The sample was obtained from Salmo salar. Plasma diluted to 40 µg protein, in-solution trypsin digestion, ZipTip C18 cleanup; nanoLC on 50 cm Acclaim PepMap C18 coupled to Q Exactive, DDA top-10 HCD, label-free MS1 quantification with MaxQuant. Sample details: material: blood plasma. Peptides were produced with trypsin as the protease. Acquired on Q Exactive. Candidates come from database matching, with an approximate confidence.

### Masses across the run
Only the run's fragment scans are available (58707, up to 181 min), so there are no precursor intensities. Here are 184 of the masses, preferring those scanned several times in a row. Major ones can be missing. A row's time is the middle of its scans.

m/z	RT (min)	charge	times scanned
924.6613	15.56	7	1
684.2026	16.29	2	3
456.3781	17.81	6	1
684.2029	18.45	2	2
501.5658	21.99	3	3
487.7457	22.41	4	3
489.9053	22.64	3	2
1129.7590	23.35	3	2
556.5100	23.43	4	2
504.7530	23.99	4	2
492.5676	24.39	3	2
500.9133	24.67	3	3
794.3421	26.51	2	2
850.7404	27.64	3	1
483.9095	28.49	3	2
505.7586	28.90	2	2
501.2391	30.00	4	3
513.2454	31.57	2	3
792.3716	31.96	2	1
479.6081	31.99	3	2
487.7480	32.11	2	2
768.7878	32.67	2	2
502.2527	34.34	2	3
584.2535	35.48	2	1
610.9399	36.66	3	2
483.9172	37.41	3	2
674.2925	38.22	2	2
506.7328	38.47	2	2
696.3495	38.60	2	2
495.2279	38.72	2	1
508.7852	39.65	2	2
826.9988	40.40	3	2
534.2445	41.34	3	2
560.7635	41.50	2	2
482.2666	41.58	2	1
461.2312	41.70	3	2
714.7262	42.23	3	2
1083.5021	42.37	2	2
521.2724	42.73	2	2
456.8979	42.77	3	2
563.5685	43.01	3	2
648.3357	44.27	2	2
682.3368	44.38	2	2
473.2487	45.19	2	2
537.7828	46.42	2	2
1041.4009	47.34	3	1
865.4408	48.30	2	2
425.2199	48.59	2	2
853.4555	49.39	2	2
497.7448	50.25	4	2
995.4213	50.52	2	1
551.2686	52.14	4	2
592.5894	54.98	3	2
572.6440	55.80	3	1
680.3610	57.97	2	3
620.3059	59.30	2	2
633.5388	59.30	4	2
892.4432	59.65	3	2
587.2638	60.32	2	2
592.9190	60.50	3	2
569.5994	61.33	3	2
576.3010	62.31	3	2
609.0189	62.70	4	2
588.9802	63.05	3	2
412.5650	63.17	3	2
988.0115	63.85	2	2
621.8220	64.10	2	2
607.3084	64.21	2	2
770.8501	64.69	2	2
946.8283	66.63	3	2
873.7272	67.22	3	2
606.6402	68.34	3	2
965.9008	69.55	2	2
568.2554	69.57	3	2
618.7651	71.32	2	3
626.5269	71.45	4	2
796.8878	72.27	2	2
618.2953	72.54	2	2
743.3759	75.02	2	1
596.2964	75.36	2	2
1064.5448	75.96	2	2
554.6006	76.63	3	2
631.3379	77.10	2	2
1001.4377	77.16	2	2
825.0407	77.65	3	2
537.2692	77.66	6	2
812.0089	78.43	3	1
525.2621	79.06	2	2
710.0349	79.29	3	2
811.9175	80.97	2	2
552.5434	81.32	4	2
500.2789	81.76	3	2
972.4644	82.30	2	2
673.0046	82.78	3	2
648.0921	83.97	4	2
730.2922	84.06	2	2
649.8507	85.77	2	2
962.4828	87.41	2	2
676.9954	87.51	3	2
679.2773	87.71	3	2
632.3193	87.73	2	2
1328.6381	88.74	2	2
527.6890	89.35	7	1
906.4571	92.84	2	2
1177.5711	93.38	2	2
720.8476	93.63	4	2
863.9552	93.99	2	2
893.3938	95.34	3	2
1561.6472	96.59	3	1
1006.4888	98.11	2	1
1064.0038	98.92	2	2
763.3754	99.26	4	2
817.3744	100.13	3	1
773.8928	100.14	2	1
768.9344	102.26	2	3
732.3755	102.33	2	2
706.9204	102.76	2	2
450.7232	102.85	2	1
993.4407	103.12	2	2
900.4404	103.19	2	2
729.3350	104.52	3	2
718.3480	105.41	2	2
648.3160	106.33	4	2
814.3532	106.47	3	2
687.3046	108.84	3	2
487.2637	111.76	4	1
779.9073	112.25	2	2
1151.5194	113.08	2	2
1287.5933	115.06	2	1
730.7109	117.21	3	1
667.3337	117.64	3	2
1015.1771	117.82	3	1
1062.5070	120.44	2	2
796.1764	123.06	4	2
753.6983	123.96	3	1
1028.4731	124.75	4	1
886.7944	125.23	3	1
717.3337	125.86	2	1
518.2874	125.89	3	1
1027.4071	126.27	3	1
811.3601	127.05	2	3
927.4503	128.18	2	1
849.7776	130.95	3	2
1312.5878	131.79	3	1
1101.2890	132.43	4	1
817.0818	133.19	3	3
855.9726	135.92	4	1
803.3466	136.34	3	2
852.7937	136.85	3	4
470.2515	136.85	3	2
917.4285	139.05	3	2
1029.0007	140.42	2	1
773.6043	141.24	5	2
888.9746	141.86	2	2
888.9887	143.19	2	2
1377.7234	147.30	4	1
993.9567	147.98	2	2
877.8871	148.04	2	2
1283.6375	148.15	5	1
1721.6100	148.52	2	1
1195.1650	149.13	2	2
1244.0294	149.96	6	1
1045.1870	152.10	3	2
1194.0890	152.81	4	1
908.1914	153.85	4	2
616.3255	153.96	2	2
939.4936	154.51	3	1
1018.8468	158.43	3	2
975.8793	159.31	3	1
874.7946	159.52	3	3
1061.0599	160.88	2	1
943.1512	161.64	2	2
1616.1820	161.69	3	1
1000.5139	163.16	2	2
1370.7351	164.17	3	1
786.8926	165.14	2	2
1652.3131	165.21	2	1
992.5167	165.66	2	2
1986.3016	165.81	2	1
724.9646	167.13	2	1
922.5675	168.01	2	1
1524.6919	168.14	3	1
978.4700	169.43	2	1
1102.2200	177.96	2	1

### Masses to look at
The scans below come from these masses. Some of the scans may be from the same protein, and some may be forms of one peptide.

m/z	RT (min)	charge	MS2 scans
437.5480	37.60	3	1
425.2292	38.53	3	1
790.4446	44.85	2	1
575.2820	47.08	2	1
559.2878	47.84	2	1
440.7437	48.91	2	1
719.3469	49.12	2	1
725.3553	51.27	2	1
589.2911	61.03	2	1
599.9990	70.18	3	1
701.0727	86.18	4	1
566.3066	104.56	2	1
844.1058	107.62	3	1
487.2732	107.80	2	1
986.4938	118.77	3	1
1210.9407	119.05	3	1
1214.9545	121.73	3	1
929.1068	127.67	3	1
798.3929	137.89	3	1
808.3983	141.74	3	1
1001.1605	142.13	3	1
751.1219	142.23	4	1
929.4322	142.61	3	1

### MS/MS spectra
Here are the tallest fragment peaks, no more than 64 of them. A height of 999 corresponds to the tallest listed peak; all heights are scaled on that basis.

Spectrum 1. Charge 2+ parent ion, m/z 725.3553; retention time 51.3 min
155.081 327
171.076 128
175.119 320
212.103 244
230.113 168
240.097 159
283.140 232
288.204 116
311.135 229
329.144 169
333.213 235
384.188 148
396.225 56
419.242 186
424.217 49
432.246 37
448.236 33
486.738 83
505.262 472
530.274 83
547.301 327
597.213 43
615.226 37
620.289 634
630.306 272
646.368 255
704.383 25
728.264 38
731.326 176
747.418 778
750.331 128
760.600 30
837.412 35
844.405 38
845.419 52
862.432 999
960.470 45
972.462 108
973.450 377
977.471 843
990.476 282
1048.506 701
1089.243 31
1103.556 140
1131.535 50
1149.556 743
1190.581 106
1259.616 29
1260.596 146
Peptide: ATQTADDTVQMIR
Confidence in the match: 0.99
Other candidates: nothing close
Interpreted peaks: 155.081 b2-H2O; 175.119 y1; 212.103 internal TQ-H2O; 230.113 internal TQ; 283.140 b3-H2O; 288.204 y2; 384.188 b4-H2O; 419.242 y3; 530.274 y4-NH3; 547.301 y4; 630.306 y11-H2O^2; 646.368 y5; 747.418 y6; 845.419 y7-NH3; 977.471 y8; 1048.506 y9; 1131.535 y10-H2O; 1149.556 y10; 1259.616 y11-H2O; 1260.596 y11-NH3

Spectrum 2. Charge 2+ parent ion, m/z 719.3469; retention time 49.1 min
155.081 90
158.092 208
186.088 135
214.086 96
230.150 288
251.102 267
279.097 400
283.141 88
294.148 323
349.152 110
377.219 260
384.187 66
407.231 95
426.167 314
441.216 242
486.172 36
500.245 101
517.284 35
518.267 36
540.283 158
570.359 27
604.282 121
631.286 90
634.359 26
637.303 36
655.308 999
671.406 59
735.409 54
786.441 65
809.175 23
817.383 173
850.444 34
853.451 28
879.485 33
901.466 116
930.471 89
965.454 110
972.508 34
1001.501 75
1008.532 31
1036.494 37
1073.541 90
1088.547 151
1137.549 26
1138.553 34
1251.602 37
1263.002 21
Peptide: ATQTADDTVQM[Oxidation]IK
Confidence in the match: 0.90
Other candidates: nothing close
Interpreted peaks: 155.081 b2-H2O; 283.141 b3-H2O; 384.187 b4-H2O; 407.231 y3; 517.284 y4-H2O; 518.267 y4-NH3; 570.359 y5-CH4SO; 634.359 y5; 671.406 y6-CH4SO; 735.409 y6; 786.441 y7-CH4SO; 850.444 y7; 901.466 y8-CH4SO; 965.454 y8; 1036.494 y9; 1073.541 y10-CH4SO; 1137.549 y10; 1138.553 y10 13C

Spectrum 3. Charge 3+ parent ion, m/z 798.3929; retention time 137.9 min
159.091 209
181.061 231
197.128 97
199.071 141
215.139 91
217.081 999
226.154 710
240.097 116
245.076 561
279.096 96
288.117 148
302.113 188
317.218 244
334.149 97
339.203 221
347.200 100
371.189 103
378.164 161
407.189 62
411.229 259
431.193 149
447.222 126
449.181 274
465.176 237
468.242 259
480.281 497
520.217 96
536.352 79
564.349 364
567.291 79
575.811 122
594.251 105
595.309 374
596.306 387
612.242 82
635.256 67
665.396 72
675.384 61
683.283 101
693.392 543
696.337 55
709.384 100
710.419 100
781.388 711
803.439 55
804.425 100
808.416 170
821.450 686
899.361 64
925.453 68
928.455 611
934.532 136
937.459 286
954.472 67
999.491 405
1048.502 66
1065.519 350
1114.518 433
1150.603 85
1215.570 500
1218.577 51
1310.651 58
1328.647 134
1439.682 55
Peptide: DEPKPQLEQLTDAFWDYVAK
Confidence in the match: 0.99
Other candidates: nothing close
Interpreted peaks: 159.091 Imm-W; 197.128 internal LT-H2O; 215.139 internal LT; 217.081 a2; 226.154 internal PK; 245.076 b2; 279.096 internal DY; 288.117 internal TDA; 302.113 internal WD; 317.218 y3; 339.203 internal PQL; 371.189 internal QLE; 378.164 internal DYV; 449.181 internal FWD; 465.176 internal WDY; 468.242 internal PQLE; 480.281 y4; 520.217 internal DAFW; 564.349 internal PKPQL; 595.309 y5; 596.306 internal PQLEQ; 612.242 internal FWDY; 693.392 internal PKPQLE; 709.384 internal PQLEQL; 781.388 y6; 808.416 b7; 928.455 y7; 937.459 b8; 999.491 y8; 1065.519 b9; 1114.518 y9; 1215.570 y10; 1328.647 y11; 1439.682 y12-NH3

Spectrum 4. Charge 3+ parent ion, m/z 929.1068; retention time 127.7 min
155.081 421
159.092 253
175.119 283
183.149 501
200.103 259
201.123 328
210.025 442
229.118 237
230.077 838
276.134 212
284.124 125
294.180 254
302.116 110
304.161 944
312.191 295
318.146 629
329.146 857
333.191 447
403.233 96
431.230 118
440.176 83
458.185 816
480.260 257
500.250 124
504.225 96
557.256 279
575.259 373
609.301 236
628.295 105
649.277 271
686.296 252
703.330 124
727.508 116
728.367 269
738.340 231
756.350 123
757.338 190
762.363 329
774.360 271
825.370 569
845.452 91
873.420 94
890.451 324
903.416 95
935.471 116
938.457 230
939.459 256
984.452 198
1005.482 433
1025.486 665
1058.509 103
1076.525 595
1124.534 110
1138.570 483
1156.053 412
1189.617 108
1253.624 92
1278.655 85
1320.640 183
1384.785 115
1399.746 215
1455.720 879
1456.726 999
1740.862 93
Peptide: NDVEVAQFQNNAPGYLSLSEEFWK
Confidence in the match: 0.99
Other candidates: nothing close
Interpreted peaks: 155.081 internal PG; 159.092 Imm-W; 200.103 internal AQ; 201.123 internal LS; 229.118 internal VE; 230.077 b2; 276.134 internal QF; 318.146 internal PGY; 329.146 b3; 333.191 y2; 431.230 internal PGYL; 440.176 b4-H2O; 458.185 b4; 480.260 y3; 557.256 b5; 609.301 y4; 628.295 b6; 728.367 y12^2; 738.340 y5; 756.350 b7; 825.370 y6; 903.416 b8; 938.457 y7; 939.459 y7 13C; 1025.486 y8; 1138.570 y9; 1156.053 y20-NH3^2; 1455.720 y12; 1456.726 y12 13C

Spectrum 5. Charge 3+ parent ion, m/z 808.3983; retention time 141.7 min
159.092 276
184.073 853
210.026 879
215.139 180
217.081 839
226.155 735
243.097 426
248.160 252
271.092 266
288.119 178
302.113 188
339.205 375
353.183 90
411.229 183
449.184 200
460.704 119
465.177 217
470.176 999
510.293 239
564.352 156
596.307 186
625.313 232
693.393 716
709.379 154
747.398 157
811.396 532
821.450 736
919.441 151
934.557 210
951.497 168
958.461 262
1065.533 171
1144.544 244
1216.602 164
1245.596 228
Peptide: DEPKPQLEQLTDAFWDYVTK
Confidence in the match: 0.90
Other candidates: nothing close
Interpreted peaks: 159.092 Imm-W; 217.081 a2; 248.160 y2; 288.119 internal TDA; 339.205 internal PQL; 449.184 internal FWD; 465.177 internal WDY; 510.293 y4; 564.352 internal PKPQL; 596.307 internal PQLEQ; 625.313 y5; 693.393 internal PKPQLE; 811.396 y6; 919.441 b8-H2O; 958.461 y7; 1065.533 b9; 1144.544 y9; 1245.596 y10

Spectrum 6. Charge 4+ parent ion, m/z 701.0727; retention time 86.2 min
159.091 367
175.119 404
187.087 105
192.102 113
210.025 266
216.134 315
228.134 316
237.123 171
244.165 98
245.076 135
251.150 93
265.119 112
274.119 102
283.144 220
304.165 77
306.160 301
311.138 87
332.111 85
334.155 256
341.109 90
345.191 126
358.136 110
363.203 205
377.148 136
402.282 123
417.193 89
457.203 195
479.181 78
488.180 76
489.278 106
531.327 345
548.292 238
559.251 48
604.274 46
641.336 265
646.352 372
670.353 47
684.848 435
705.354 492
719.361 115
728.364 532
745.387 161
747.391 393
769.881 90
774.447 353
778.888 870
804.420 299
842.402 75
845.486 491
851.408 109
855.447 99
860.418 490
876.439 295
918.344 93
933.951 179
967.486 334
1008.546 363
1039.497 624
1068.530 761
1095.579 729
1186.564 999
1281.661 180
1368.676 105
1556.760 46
Peptide: VQNDFSDEFYTSSWSYAKDEVKR
Confidence in the match: 0.99
Other candidates: nothing close
Interpreted peaks: 159.091 Imm-W; 175.119 y1; 228.134 b2; 237.123 internal YT-CO; 245.076 internal DE; 265.119 internal YT; 274.119 internal SW; 283.144 internal FY-CO; 311.138 internal FY; 332.111 internal SDE; 358.136 internal QND; 377.148 internal NDF; 402.282 y3; 457.203 b4; 479.181 internal FSDE; 531.327 y4; 548.292 y9^2; 604.274 b5; 641.336 y10^2; 646.352 y5; 684.848 y11^2; 719.361 y12-H2O^2; 728.364 y12^2; 769.881 y13-H2O^2; 774.447 y6; 778.888 y13^2; 845.486 y7; 851.408 y14-H2O^2; 860.418 y14^2; 918.344 b8-NH3; 933.951 y15^2; 1008.546 y8; 1095.579 y9; 1281.661 y10; 1368.676 y11; 1556.760 y13
Likely also present: SKFYESWLWR, 2+, precursor 701.35. Ions: 216.134 b2; 363.203 b3; 747.391 y5; 876.439 y6; 1039.497 y7; 1186.564 y8

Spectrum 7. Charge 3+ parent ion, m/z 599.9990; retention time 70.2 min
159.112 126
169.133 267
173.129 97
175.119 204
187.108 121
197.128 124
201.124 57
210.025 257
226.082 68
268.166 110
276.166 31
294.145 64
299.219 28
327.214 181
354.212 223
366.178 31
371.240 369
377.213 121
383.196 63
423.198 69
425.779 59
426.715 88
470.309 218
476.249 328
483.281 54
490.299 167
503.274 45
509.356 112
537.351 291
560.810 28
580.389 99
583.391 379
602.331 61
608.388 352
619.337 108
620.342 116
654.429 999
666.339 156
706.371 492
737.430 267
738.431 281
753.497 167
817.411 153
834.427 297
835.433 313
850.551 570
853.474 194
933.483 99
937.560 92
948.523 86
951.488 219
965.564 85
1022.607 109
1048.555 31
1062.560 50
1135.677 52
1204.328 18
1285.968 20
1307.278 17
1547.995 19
Peptide: RVAPLAENLQSELTTR
Confidence in the match: 0.99
Other candidates: nothing close
Interpreted peaks: 175.119 y1; 268.166 internal VAP; 276.166 y2; 299.219 a3; 327.214 b3; 377.213 y3; 490.299 y4; 509.356 a5; 537.351 b5; 580.389 a6; 608.388 b6; 619.337 y5; 706.371 y6; 737.430 b7; 817.411 y7-NH3; 834.427 y7; 835.433 y7 13C

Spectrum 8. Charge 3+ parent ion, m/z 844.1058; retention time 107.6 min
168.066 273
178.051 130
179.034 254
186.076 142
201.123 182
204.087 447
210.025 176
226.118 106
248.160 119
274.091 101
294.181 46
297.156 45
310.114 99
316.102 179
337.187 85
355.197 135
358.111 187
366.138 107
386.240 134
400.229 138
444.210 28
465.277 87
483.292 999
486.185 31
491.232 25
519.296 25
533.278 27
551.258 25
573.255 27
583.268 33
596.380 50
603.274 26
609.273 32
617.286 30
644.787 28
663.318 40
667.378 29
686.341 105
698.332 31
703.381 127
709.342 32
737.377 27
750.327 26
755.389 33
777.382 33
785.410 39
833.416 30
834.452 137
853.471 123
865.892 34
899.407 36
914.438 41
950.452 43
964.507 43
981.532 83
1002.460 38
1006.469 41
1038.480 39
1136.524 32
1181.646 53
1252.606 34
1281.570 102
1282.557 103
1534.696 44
Peptide: ITESADVASQYAISLQEQLPPAAK
Confidence in the match: 0.45
Other candidates: ITESADVASQYAISIQEQLPPAAK, probability 0.45
Interpreted peaks, taking the likeliest candidate: 201.123 y2-NH3; 337.187 internal PPAA; 386.240 y4; 483.292 y5; 596.380 y6; 617.286 b6; 698.332 b7-H2O; 853.471 y8; 964.507 y9-NH3; 981.532 y9; 1002.460 b10; 1181.646 y11

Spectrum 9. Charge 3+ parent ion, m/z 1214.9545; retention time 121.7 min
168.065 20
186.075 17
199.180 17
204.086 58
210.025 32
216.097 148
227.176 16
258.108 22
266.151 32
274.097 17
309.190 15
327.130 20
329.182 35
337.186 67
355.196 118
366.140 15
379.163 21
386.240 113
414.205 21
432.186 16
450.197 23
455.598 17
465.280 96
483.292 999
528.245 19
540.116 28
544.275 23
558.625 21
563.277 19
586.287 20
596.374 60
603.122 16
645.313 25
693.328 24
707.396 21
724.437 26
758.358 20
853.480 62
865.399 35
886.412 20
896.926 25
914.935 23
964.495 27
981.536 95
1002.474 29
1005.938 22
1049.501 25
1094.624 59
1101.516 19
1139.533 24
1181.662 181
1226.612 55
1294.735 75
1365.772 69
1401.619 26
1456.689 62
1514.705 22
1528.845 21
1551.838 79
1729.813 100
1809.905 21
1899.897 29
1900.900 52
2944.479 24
Peptide: SQLGQDVNDRITESADVASQYAISLQEQLPPAAK
Confidence in the match: 0.45
Other candidates: SQLGQDVNDRITESADVASQYAISIQEQLPPAAK, probability 0.45
Interpreted peaks, taking the likeliest candidate: 216.097 b2; 258.108 internal QE; 266.151 internal PPA; 329.182 b3; 337.186 internal PPAA; 379.163 internal SQY; 386.240 y4; 450.197 internal ASQY; 483.292 y5; 596.374 y6; 724.437 y7; 853.480 y8; 865.399 b16^2; 914.935 b17^2; 964.495 y9-NH3; 981.536 y9; 1049.501 b20-NH3^2; 1094.624 y10; 1139.533 b21^2; 1181.662 y11; 1226.612 b11; 1294.735 y12; 1365.772 y13; 1456.689 b13; 1528.845 y14; 1729.813 b16; 1899.897 b18; 1900.900 b18 13C

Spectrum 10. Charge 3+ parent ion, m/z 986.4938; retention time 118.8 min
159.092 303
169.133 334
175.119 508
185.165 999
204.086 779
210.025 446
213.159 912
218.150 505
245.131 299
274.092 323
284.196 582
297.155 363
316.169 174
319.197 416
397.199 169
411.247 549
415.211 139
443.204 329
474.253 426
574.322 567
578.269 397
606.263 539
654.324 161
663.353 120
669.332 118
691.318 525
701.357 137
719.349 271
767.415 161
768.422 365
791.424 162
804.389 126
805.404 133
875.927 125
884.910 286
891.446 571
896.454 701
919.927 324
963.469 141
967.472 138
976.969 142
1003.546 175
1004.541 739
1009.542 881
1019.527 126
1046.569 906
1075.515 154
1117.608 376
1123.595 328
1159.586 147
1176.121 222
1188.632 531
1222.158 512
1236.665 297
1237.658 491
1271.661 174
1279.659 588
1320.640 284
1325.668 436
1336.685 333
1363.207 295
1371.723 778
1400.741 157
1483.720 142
Peptide: FGTHYLSEGTLGGYFHALLSIDQETAK isolated at M+2
Confidence in the match: 0.99
Other candidates: nothing close
Interpreted peaks: 218.150 y2; 319.197 y3; 415.211 a4; 443.204 b4; 578.269 a5; 606.263 b5; 663.353 y12^2; 691.318 y6; 719.349 b6; 891.446 y8; 919.927 b17^2; 967.472 b18-H2O^2; 1004.541 y9; 1117.608 y10; 1188.632 y11; 1320.640 b13; 1325.668 y24^2

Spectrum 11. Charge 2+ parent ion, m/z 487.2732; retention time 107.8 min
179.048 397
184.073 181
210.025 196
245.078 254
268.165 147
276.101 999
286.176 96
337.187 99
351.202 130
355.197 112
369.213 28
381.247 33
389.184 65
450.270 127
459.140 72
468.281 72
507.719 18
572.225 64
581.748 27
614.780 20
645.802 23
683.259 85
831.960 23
Peptide: VSVVSILPC[Carbamidomethyl]
Confidence in the match: 0.98
Other candidates: nothing close
Interpreted peaks: 179.048 y1; 268.165 b3-H2O; 276.101 y2; 286.176 b3; 389.184 y3

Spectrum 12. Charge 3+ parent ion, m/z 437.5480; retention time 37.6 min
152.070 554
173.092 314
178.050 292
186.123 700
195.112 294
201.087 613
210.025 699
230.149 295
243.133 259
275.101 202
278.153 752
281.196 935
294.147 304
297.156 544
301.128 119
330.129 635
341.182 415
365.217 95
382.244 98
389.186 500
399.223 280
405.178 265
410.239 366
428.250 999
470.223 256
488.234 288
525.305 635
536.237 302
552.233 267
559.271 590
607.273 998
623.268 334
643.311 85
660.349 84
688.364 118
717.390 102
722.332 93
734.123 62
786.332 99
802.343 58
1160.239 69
Peptide: GKLEPYAEEM[Oxidation]K
Confidence in the match: 0.99
Other candidates: nothing close
Interpreted peaks: 186.123 b2; 230.149 y2-CH4SO; 281.196 b3-H2O; 294.147 y2; 330.129 internal AEE; 405.178 y3-H2O; 410.239 b4-H2O; 428.250 b4; 488.234 y4-CH4SO; 525.305 b5; 552.233 y4; 559.271 y5-CH4SO; 623.268 y5; 688.364 b6; 722.332 y6-CH4SO; 786.332 y6

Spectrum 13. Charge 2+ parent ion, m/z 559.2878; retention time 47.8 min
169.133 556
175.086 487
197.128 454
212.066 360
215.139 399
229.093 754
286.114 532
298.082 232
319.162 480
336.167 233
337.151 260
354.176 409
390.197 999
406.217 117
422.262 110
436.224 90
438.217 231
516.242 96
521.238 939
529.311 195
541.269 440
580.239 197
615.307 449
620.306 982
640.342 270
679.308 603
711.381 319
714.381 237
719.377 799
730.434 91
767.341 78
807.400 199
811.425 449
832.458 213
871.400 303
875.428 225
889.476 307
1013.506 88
Peptide: NNGLVVMAGDK
Confidence in the match: 0.99
Other candidates: nothing close
Interpreted peaks: 212.066 b2-NH3; 229.093 b2; 286.114 b3; 319.162 y3; 390.197 y4; 521.238 y5; 620.306 y6; 719.377 y7; 832.458 y8; 889.476 y9

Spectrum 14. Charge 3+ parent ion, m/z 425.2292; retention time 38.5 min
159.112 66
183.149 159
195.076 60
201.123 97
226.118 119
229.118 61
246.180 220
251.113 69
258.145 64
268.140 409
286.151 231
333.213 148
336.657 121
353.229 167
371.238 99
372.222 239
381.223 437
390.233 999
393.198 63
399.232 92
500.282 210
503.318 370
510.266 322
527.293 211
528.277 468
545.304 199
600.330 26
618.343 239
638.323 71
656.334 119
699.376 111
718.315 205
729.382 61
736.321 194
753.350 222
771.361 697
Peptide: ERLEQDLGSVK
Confidence in the match: 0.99
Other candidates: nothing close
Interpreted peaks: 201.123 internal DL-CO; 229.118 internal DL; 246.180 y2; 258.145 internal LGS; 268.140 b2-H2O; 286.151 b2; 333.213 y3; 371.238 a3; 372.222 y4-H2O; 381.223 b3-H2O; 390.233 y4; 399.232 b3; 500.282 a4; 503.318 y5; 510.266 b4-H2O; 527.293 internal RLEQ; 528.277 b4; 600.330 y6-H2O; 618.343 y6; 638.323 b5-H2O; 656.334 b5; 729.382 y7-NH3; 753.350 b6-H2O; 771.361 b6

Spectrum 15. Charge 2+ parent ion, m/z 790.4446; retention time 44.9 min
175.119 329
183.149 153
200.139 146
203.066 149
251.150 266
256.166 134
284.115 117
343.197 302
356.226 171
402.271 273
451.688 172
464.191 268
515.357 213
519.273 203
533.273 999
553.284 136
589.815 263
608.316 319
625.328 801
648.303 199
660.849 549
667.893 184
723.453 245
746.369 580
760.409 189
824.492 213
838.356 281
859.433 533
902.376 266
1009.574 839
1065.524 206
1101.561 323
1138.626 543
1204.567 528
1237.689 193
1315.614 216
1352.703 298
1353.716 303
Peptide: KVDVEGGATAHIAALK
Confidence in the match: 0.99
Other candidates: nothing close
Interpreted peaks: 251.150 internal HI; 256.166 internal IAA; 343.197 b3; 402.271 y4; 515.357 y5; 533.273 b11^2; 589.815 b12^2; 625.328 b13^2; 660.849 b14^2; 723.453 y7; 824.492 y8; 1009.574 y11; 1065.524 b11; 1138.626 y12; 1237.689 y13; 1352.703 y14; 1353.716 y14 13C

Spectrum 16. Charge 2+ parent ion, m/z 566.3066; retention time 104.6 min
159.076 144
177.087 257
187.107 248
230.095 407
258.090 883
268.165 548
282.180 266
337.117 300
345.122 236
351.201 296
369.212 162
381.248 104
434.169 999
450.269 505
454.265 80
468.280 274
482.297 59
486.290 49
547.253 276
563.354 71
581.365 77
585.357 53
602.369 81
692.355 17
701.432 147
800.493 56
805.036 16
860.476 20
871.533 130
Compared with scan 11, this peptide measures about 158.07 Da heavier. Moved by the same mass: that scan's y1 to 337.117 (y3 here), y2 to 434.169 (y4 here), y3 to 547.253 (y5 here).
Peptide: VSVVSILPC[Carbamidomethyl]SA
Confidence in the match: 0.99
Other candidates: nothing close
Interpreted peaks: 159.076 y2-H2O; 177.087 y2; 187.107 b2; 230.095 internal PC[Carbamidomethyl]-CO; 258.090 internal PC[Carbamidomethyl]; 268.165 b3-H2O; 337.117 y3; 345.122 internal PC[Carbamidomethyl]S; 434.169 y4; 454.265 b5-H2O; 547.253 y5; 585.357 b6

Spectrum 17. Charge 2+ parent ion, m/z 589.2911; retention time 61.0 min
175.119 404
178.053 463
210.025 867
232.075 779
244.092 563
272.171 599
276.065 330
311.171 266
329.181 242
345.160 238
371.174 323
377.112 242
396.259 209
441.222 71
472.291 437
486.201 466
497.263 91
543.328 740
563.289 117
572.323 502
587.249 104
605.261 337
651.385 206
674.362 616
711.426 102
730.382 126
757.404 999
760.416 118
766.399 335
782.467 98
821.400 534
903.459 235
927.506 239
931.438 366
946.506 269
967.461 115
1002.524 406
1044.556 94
Peptide: GEGIM[Oxidation]MASIPR
Confidence in the match: 0.75
Other candidates: nothing close
Interpreted peaks: 175.119 y1; 244.092 b3; 272.171 y2; 472.291 y4; 486.201 b5-H2O; 543.328 y5; 674.362 y6; 757.404 y7-CH4SO; 821.400 y7; 927.506 y9-CH4SO

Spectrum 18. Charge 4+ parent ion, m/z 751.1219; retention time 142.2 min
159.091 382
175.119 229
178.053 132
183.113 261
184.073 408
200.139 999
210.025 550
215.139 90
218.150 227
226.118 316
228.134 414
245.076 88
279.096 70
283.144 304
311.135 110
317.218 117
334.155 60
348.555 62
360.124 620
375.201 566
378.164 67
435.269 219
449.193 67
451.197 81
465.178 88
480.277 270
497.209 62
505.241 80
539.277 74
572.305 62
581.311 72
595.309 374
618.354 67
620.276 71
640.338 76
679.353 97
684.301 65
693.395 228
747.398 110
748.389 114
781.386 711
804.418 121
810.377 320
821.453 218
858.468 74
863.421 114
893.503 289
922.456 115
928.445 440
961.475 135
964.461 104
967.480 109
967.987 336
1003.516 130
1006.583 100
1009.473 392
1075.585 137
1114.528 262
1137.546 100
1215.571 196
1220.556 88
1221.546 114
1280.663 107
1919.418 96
Relative to scan 3, this peptide measures about 608.30 Da heavier. Shared peaks include that scan's y3, y4, y5, y6, y7, y9 and y10.
Peptide: NLFYADEPKPQLEQLTDAFWDYVAK
Confidence in the match: 0.90
Other candidates: nothing close
Interpreted peaks: 159.091 Imm-W; 200.139 a2; 218.150 y2; 228.134 b2; 317.218 y3; 375.201 b3; 378.164 internal DYV; 465.178 internal WDY; 480.277 y4; 595.309 y5; 693.395 internal PKPQLE; 781.386 y6; 928.445 y7; 1114.528 y9; 1215.571 y10

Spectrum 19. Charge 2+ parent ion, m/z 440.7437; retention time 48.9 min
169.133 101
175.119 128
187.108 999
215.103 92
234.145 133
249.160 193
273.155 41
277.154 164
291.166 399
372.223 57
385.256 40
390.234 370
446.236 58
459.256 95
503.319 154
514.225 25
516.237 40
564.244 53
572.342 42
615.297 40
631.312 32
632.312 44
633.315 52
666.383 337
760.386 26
Peptide: DVYLVGSK
Confidence in the match: 0.99
Other candidates: nothing close
Interpreted peaks: 187.108 a2; 215.103 b2; 234.145 y2; 249.160 internal YL-CO; 273.155 y3-H2O; 277.154 internal YL; 291.166 y3; 372.223 y4-H2O; 390.234 y4; 503.319 y5; 666.383 y6

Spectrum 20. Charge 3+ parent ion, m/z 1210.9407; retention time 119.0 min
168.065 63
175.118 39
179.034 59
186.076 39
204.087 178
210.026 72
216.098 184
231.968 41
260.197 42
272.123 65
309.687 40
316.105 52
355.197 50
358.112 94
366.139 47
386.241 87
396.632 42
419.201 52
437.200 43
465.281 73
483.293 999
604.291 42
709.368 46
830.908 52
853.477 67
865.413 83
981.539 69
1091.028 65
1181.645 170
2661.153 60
Peptide: SQLGQDVNDRITESADVASQYAVSLQEQLPPAAK isolated at M+2
Confidence in the match: 0.50
Other candidates: nothing close
Interpreted peaks: 216.098 b2; 386.241 y4; 483.293 y5; 853.477 y8; 865.413 b16^2; 981.539 y9; 1181.645 y11

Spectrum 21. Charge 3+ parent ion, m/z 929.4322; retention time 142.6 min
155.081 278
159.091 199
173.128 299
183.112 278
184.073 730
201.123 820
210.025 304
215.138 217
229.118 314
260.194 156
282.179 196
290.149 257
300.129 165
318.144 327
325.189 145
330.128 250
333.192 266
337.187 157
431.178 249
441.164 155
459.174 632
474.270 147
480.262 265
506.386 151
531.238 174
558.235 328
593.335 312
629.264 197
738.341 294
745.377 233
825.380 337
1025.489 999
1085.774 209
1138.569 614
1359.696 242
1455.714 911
Compared with scan 4, this peptide measures about 0.98 Da heavier. The peaks in common include scan 4's y2, y3, y5, y6, y8, y9 and y12. Moved by the same mass: that scan's b3 to 330.128, b5 to 558.235.
Peptide: N[Deamidated]DVEVAQFQNNAPGYLSLSEEFWK
Confidence in the match: 0.85
Other candidates: nothing close
Interpreted peaks: 155.081 internal PG; 159.091 Imm-W; 173.128 internal LS-CO; 183.112 internal LS-H2O; 201.123 internal LS; 229.118 internal VE; 300.129 internal NNA; 318.144 internal PGY; 330.128 b3; 333.192 y2; 431.178 a4; 441.164 b4-H2O; 459.174 b4; 480.262 y3; 558.235 b5; 738.341 y5; 825.380 y6; 1025.489 y8; 1138.569 y9; 1455.714 y12

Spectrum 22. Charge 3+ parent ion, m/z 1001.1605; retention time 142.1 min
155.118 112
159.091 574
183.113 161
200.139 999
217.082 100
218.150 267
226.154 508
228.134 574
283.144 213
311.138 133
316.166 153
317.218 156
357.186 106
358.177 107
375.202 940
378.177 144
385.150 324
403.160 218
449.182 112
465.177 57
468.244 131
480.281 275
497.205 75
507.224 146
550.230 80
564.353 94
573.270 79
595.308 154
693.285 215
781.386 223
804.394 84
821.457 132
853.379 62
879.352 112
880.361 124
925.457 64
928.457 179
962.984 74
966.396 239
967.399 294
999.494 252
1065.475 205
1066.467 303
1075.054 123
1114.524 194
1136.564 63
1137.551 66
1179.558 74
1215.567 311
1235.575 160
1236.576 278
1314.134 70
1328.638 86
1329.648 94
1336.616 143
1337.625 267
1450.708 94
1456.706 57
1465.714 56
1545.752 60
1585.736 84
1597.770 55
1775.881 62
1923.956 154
Same neutral mass as scan 18, in a different charge state and at about the same time. Recurring here: that scan's y2, y3, y4, y5, y6, y7, y9 and y10.
Peptide: NLFYADEPKPQLEQLTDAFWDYVAK
Confidence in the match: 0.99
Other candidates: nothing close
Interpreted peaks: 159.091 Imm-W; 200.139 a2; 217.082 internal TD; 218.150 y2; 226.154 internal PK; 228.134 b2; 283.144 internal FY-CO; 311.138 internal FY; 317.218 y3; 358.177 b3-NH3; 375.202 b3; 449.182 internal FWD; 465.177 internal WDY; 468.244 internal PQLE; 480.281 y4; 497.205 internal FYAD; 564.353 internal PKPQL; 595.308 y5; 781.386 y6; 853.379 b7; 928.457 y7; 999.494 y8; 1075.054 y18^2; 1114.524 y9; 1215.567 y10; 1314.134 y22^2; 1328.638 y11; 1329.648 y11 13C; 1456.706 y12; 1545.752 b13; 1585.736 y13; 1923.956 y16

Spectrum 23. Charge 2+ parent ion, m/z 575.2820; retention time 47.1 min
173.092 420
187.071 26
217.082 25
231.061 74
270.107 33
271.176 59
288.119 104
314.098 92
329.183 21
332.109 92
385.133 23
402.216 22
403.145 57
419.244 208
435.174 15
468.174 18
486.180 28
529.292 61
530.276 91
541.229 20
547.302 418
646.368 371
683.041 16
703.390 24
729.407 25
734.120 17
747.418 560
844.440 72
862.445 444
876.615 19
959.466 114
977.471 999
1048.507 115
Compared with scan 1, this peptide measures about 300.15 Da lighter. Shared peaks include that scan's y3, y4, y5, y6, y8 and y9.
Peptide: TADDTVQMIR
Confidence in the match: 0.99
Other candidates: nothing close
Interpreted peaks: 173.092 b2; 187.071 internal AD; 217.082 internal DT; 231.061 internal DD; 270.107 b3-H2O; 271.176 y2-NH3; 288.119 b3; 314.098 internal DDT-H2O; 329.183 internal TVQ; 332.109 internal DDT; 385.133 b4-H2O; 402.216 y3-NH3; 403.145 b4; 419.244 y3; 486.180 b5-H2O; 529.292 y4-H2O; 530.276 y4-NH3; 547.302 y4; 646.368 y5; 729.407 y6-H2O; 747.418 y6; 844.440 y7-H2O; 862.445 y7; 959.466 y8-H2O; 977.471 y8; 1048.507 y9

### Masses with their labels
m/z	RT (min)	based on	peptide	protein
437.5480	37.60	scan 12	GKLEPYAEEM[Oxidation]K	a variant or close relative of APOA4
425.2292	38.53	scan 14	ERLEQDLGSVK	APOA4
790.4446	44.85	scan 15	KVDVEGGATAHIAALK	CO7
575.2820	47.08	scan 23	TADDTVQMIR	APOA4
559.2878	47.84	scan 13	NNGLVVMAGDK	CO7
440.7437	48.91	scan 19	DVYLVGSK	CO7
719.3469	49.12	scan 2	ATQTADDTVQM[Oxidation]IK	a variant or close relative of APOA4
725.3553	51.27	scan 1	ATQTADDTVQMIR	a variant or close relative of APOA4
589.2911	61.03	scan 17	GEGIM[Oxidation]MASIPR (uncertain)	-
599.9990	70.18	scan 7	RVAPLAENLQSELTTR	a variant or close relative of APOA4
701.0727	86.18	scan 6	VQNDFSDEFYTSSWSYAKDEVKR	CO7
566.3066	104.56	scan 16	VSVVSILPC[Carbamidomethyl]SA	CO7
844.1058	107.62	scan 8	ITESADVASQYAISLQEQLPPAAK (I or L uncertain)	APOA4
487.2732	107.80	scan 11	VSVVSILPC[Carbamidomethyl]	CO7
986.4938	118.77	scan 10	FGTHYLSEGTLGGYFHALLSIDQETAK isolated at M+2	CO7
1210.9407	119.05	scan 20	SQLGQDVNDRITESADVASQYAVSLQEQLPPAAK isolated at M+2 (uncertain)	a variant or close relative of APOA4, if the peptide is right
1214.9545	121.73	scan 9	SQLGQDVNDRITESADVASQYAISLQEQLPPAAK (I or L uncertain)	APOA4
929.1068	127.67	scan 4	NDVEVAQFQNNAPGYLSLSEEFWK	CO7
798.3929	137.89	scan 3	DEPKPQLEQLTDAFWDYVAK	APOA4
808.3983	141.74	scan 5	DEPKPQLEQLTDAFWDYVTK	a variant or close relative of APOA4
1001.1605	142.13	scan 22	NLFYADEPKPQLEQLTDAFWDYVAK	APOA4
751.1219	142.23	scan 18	NLFYADEPKPQLEQLTDAFWDYVAK	APOA4
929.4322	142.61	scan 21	N[Deamidated]DVEVAQFQNNAPGYLSLSEEFWK	CO7

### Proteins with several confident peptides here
- Scans 1, 2, 3, 5, 7, 8, 9, 12, 14, 18, 22 and 23: 11 peptides of Apolipoprotein A-IV (APOA4, B5X8U6) or of its close relatives. Scan 20 may belong here too.
- Scans 4, 6, 10, 11, 13, 15, 16, 19 and 21: 8 peptides of Complement component C7 (CO7, B5X0R1). These scans cover residues 195-217, 249-272, 293-319, 371-386, 459-469, 585-592 and 835-845 of its 845 residues.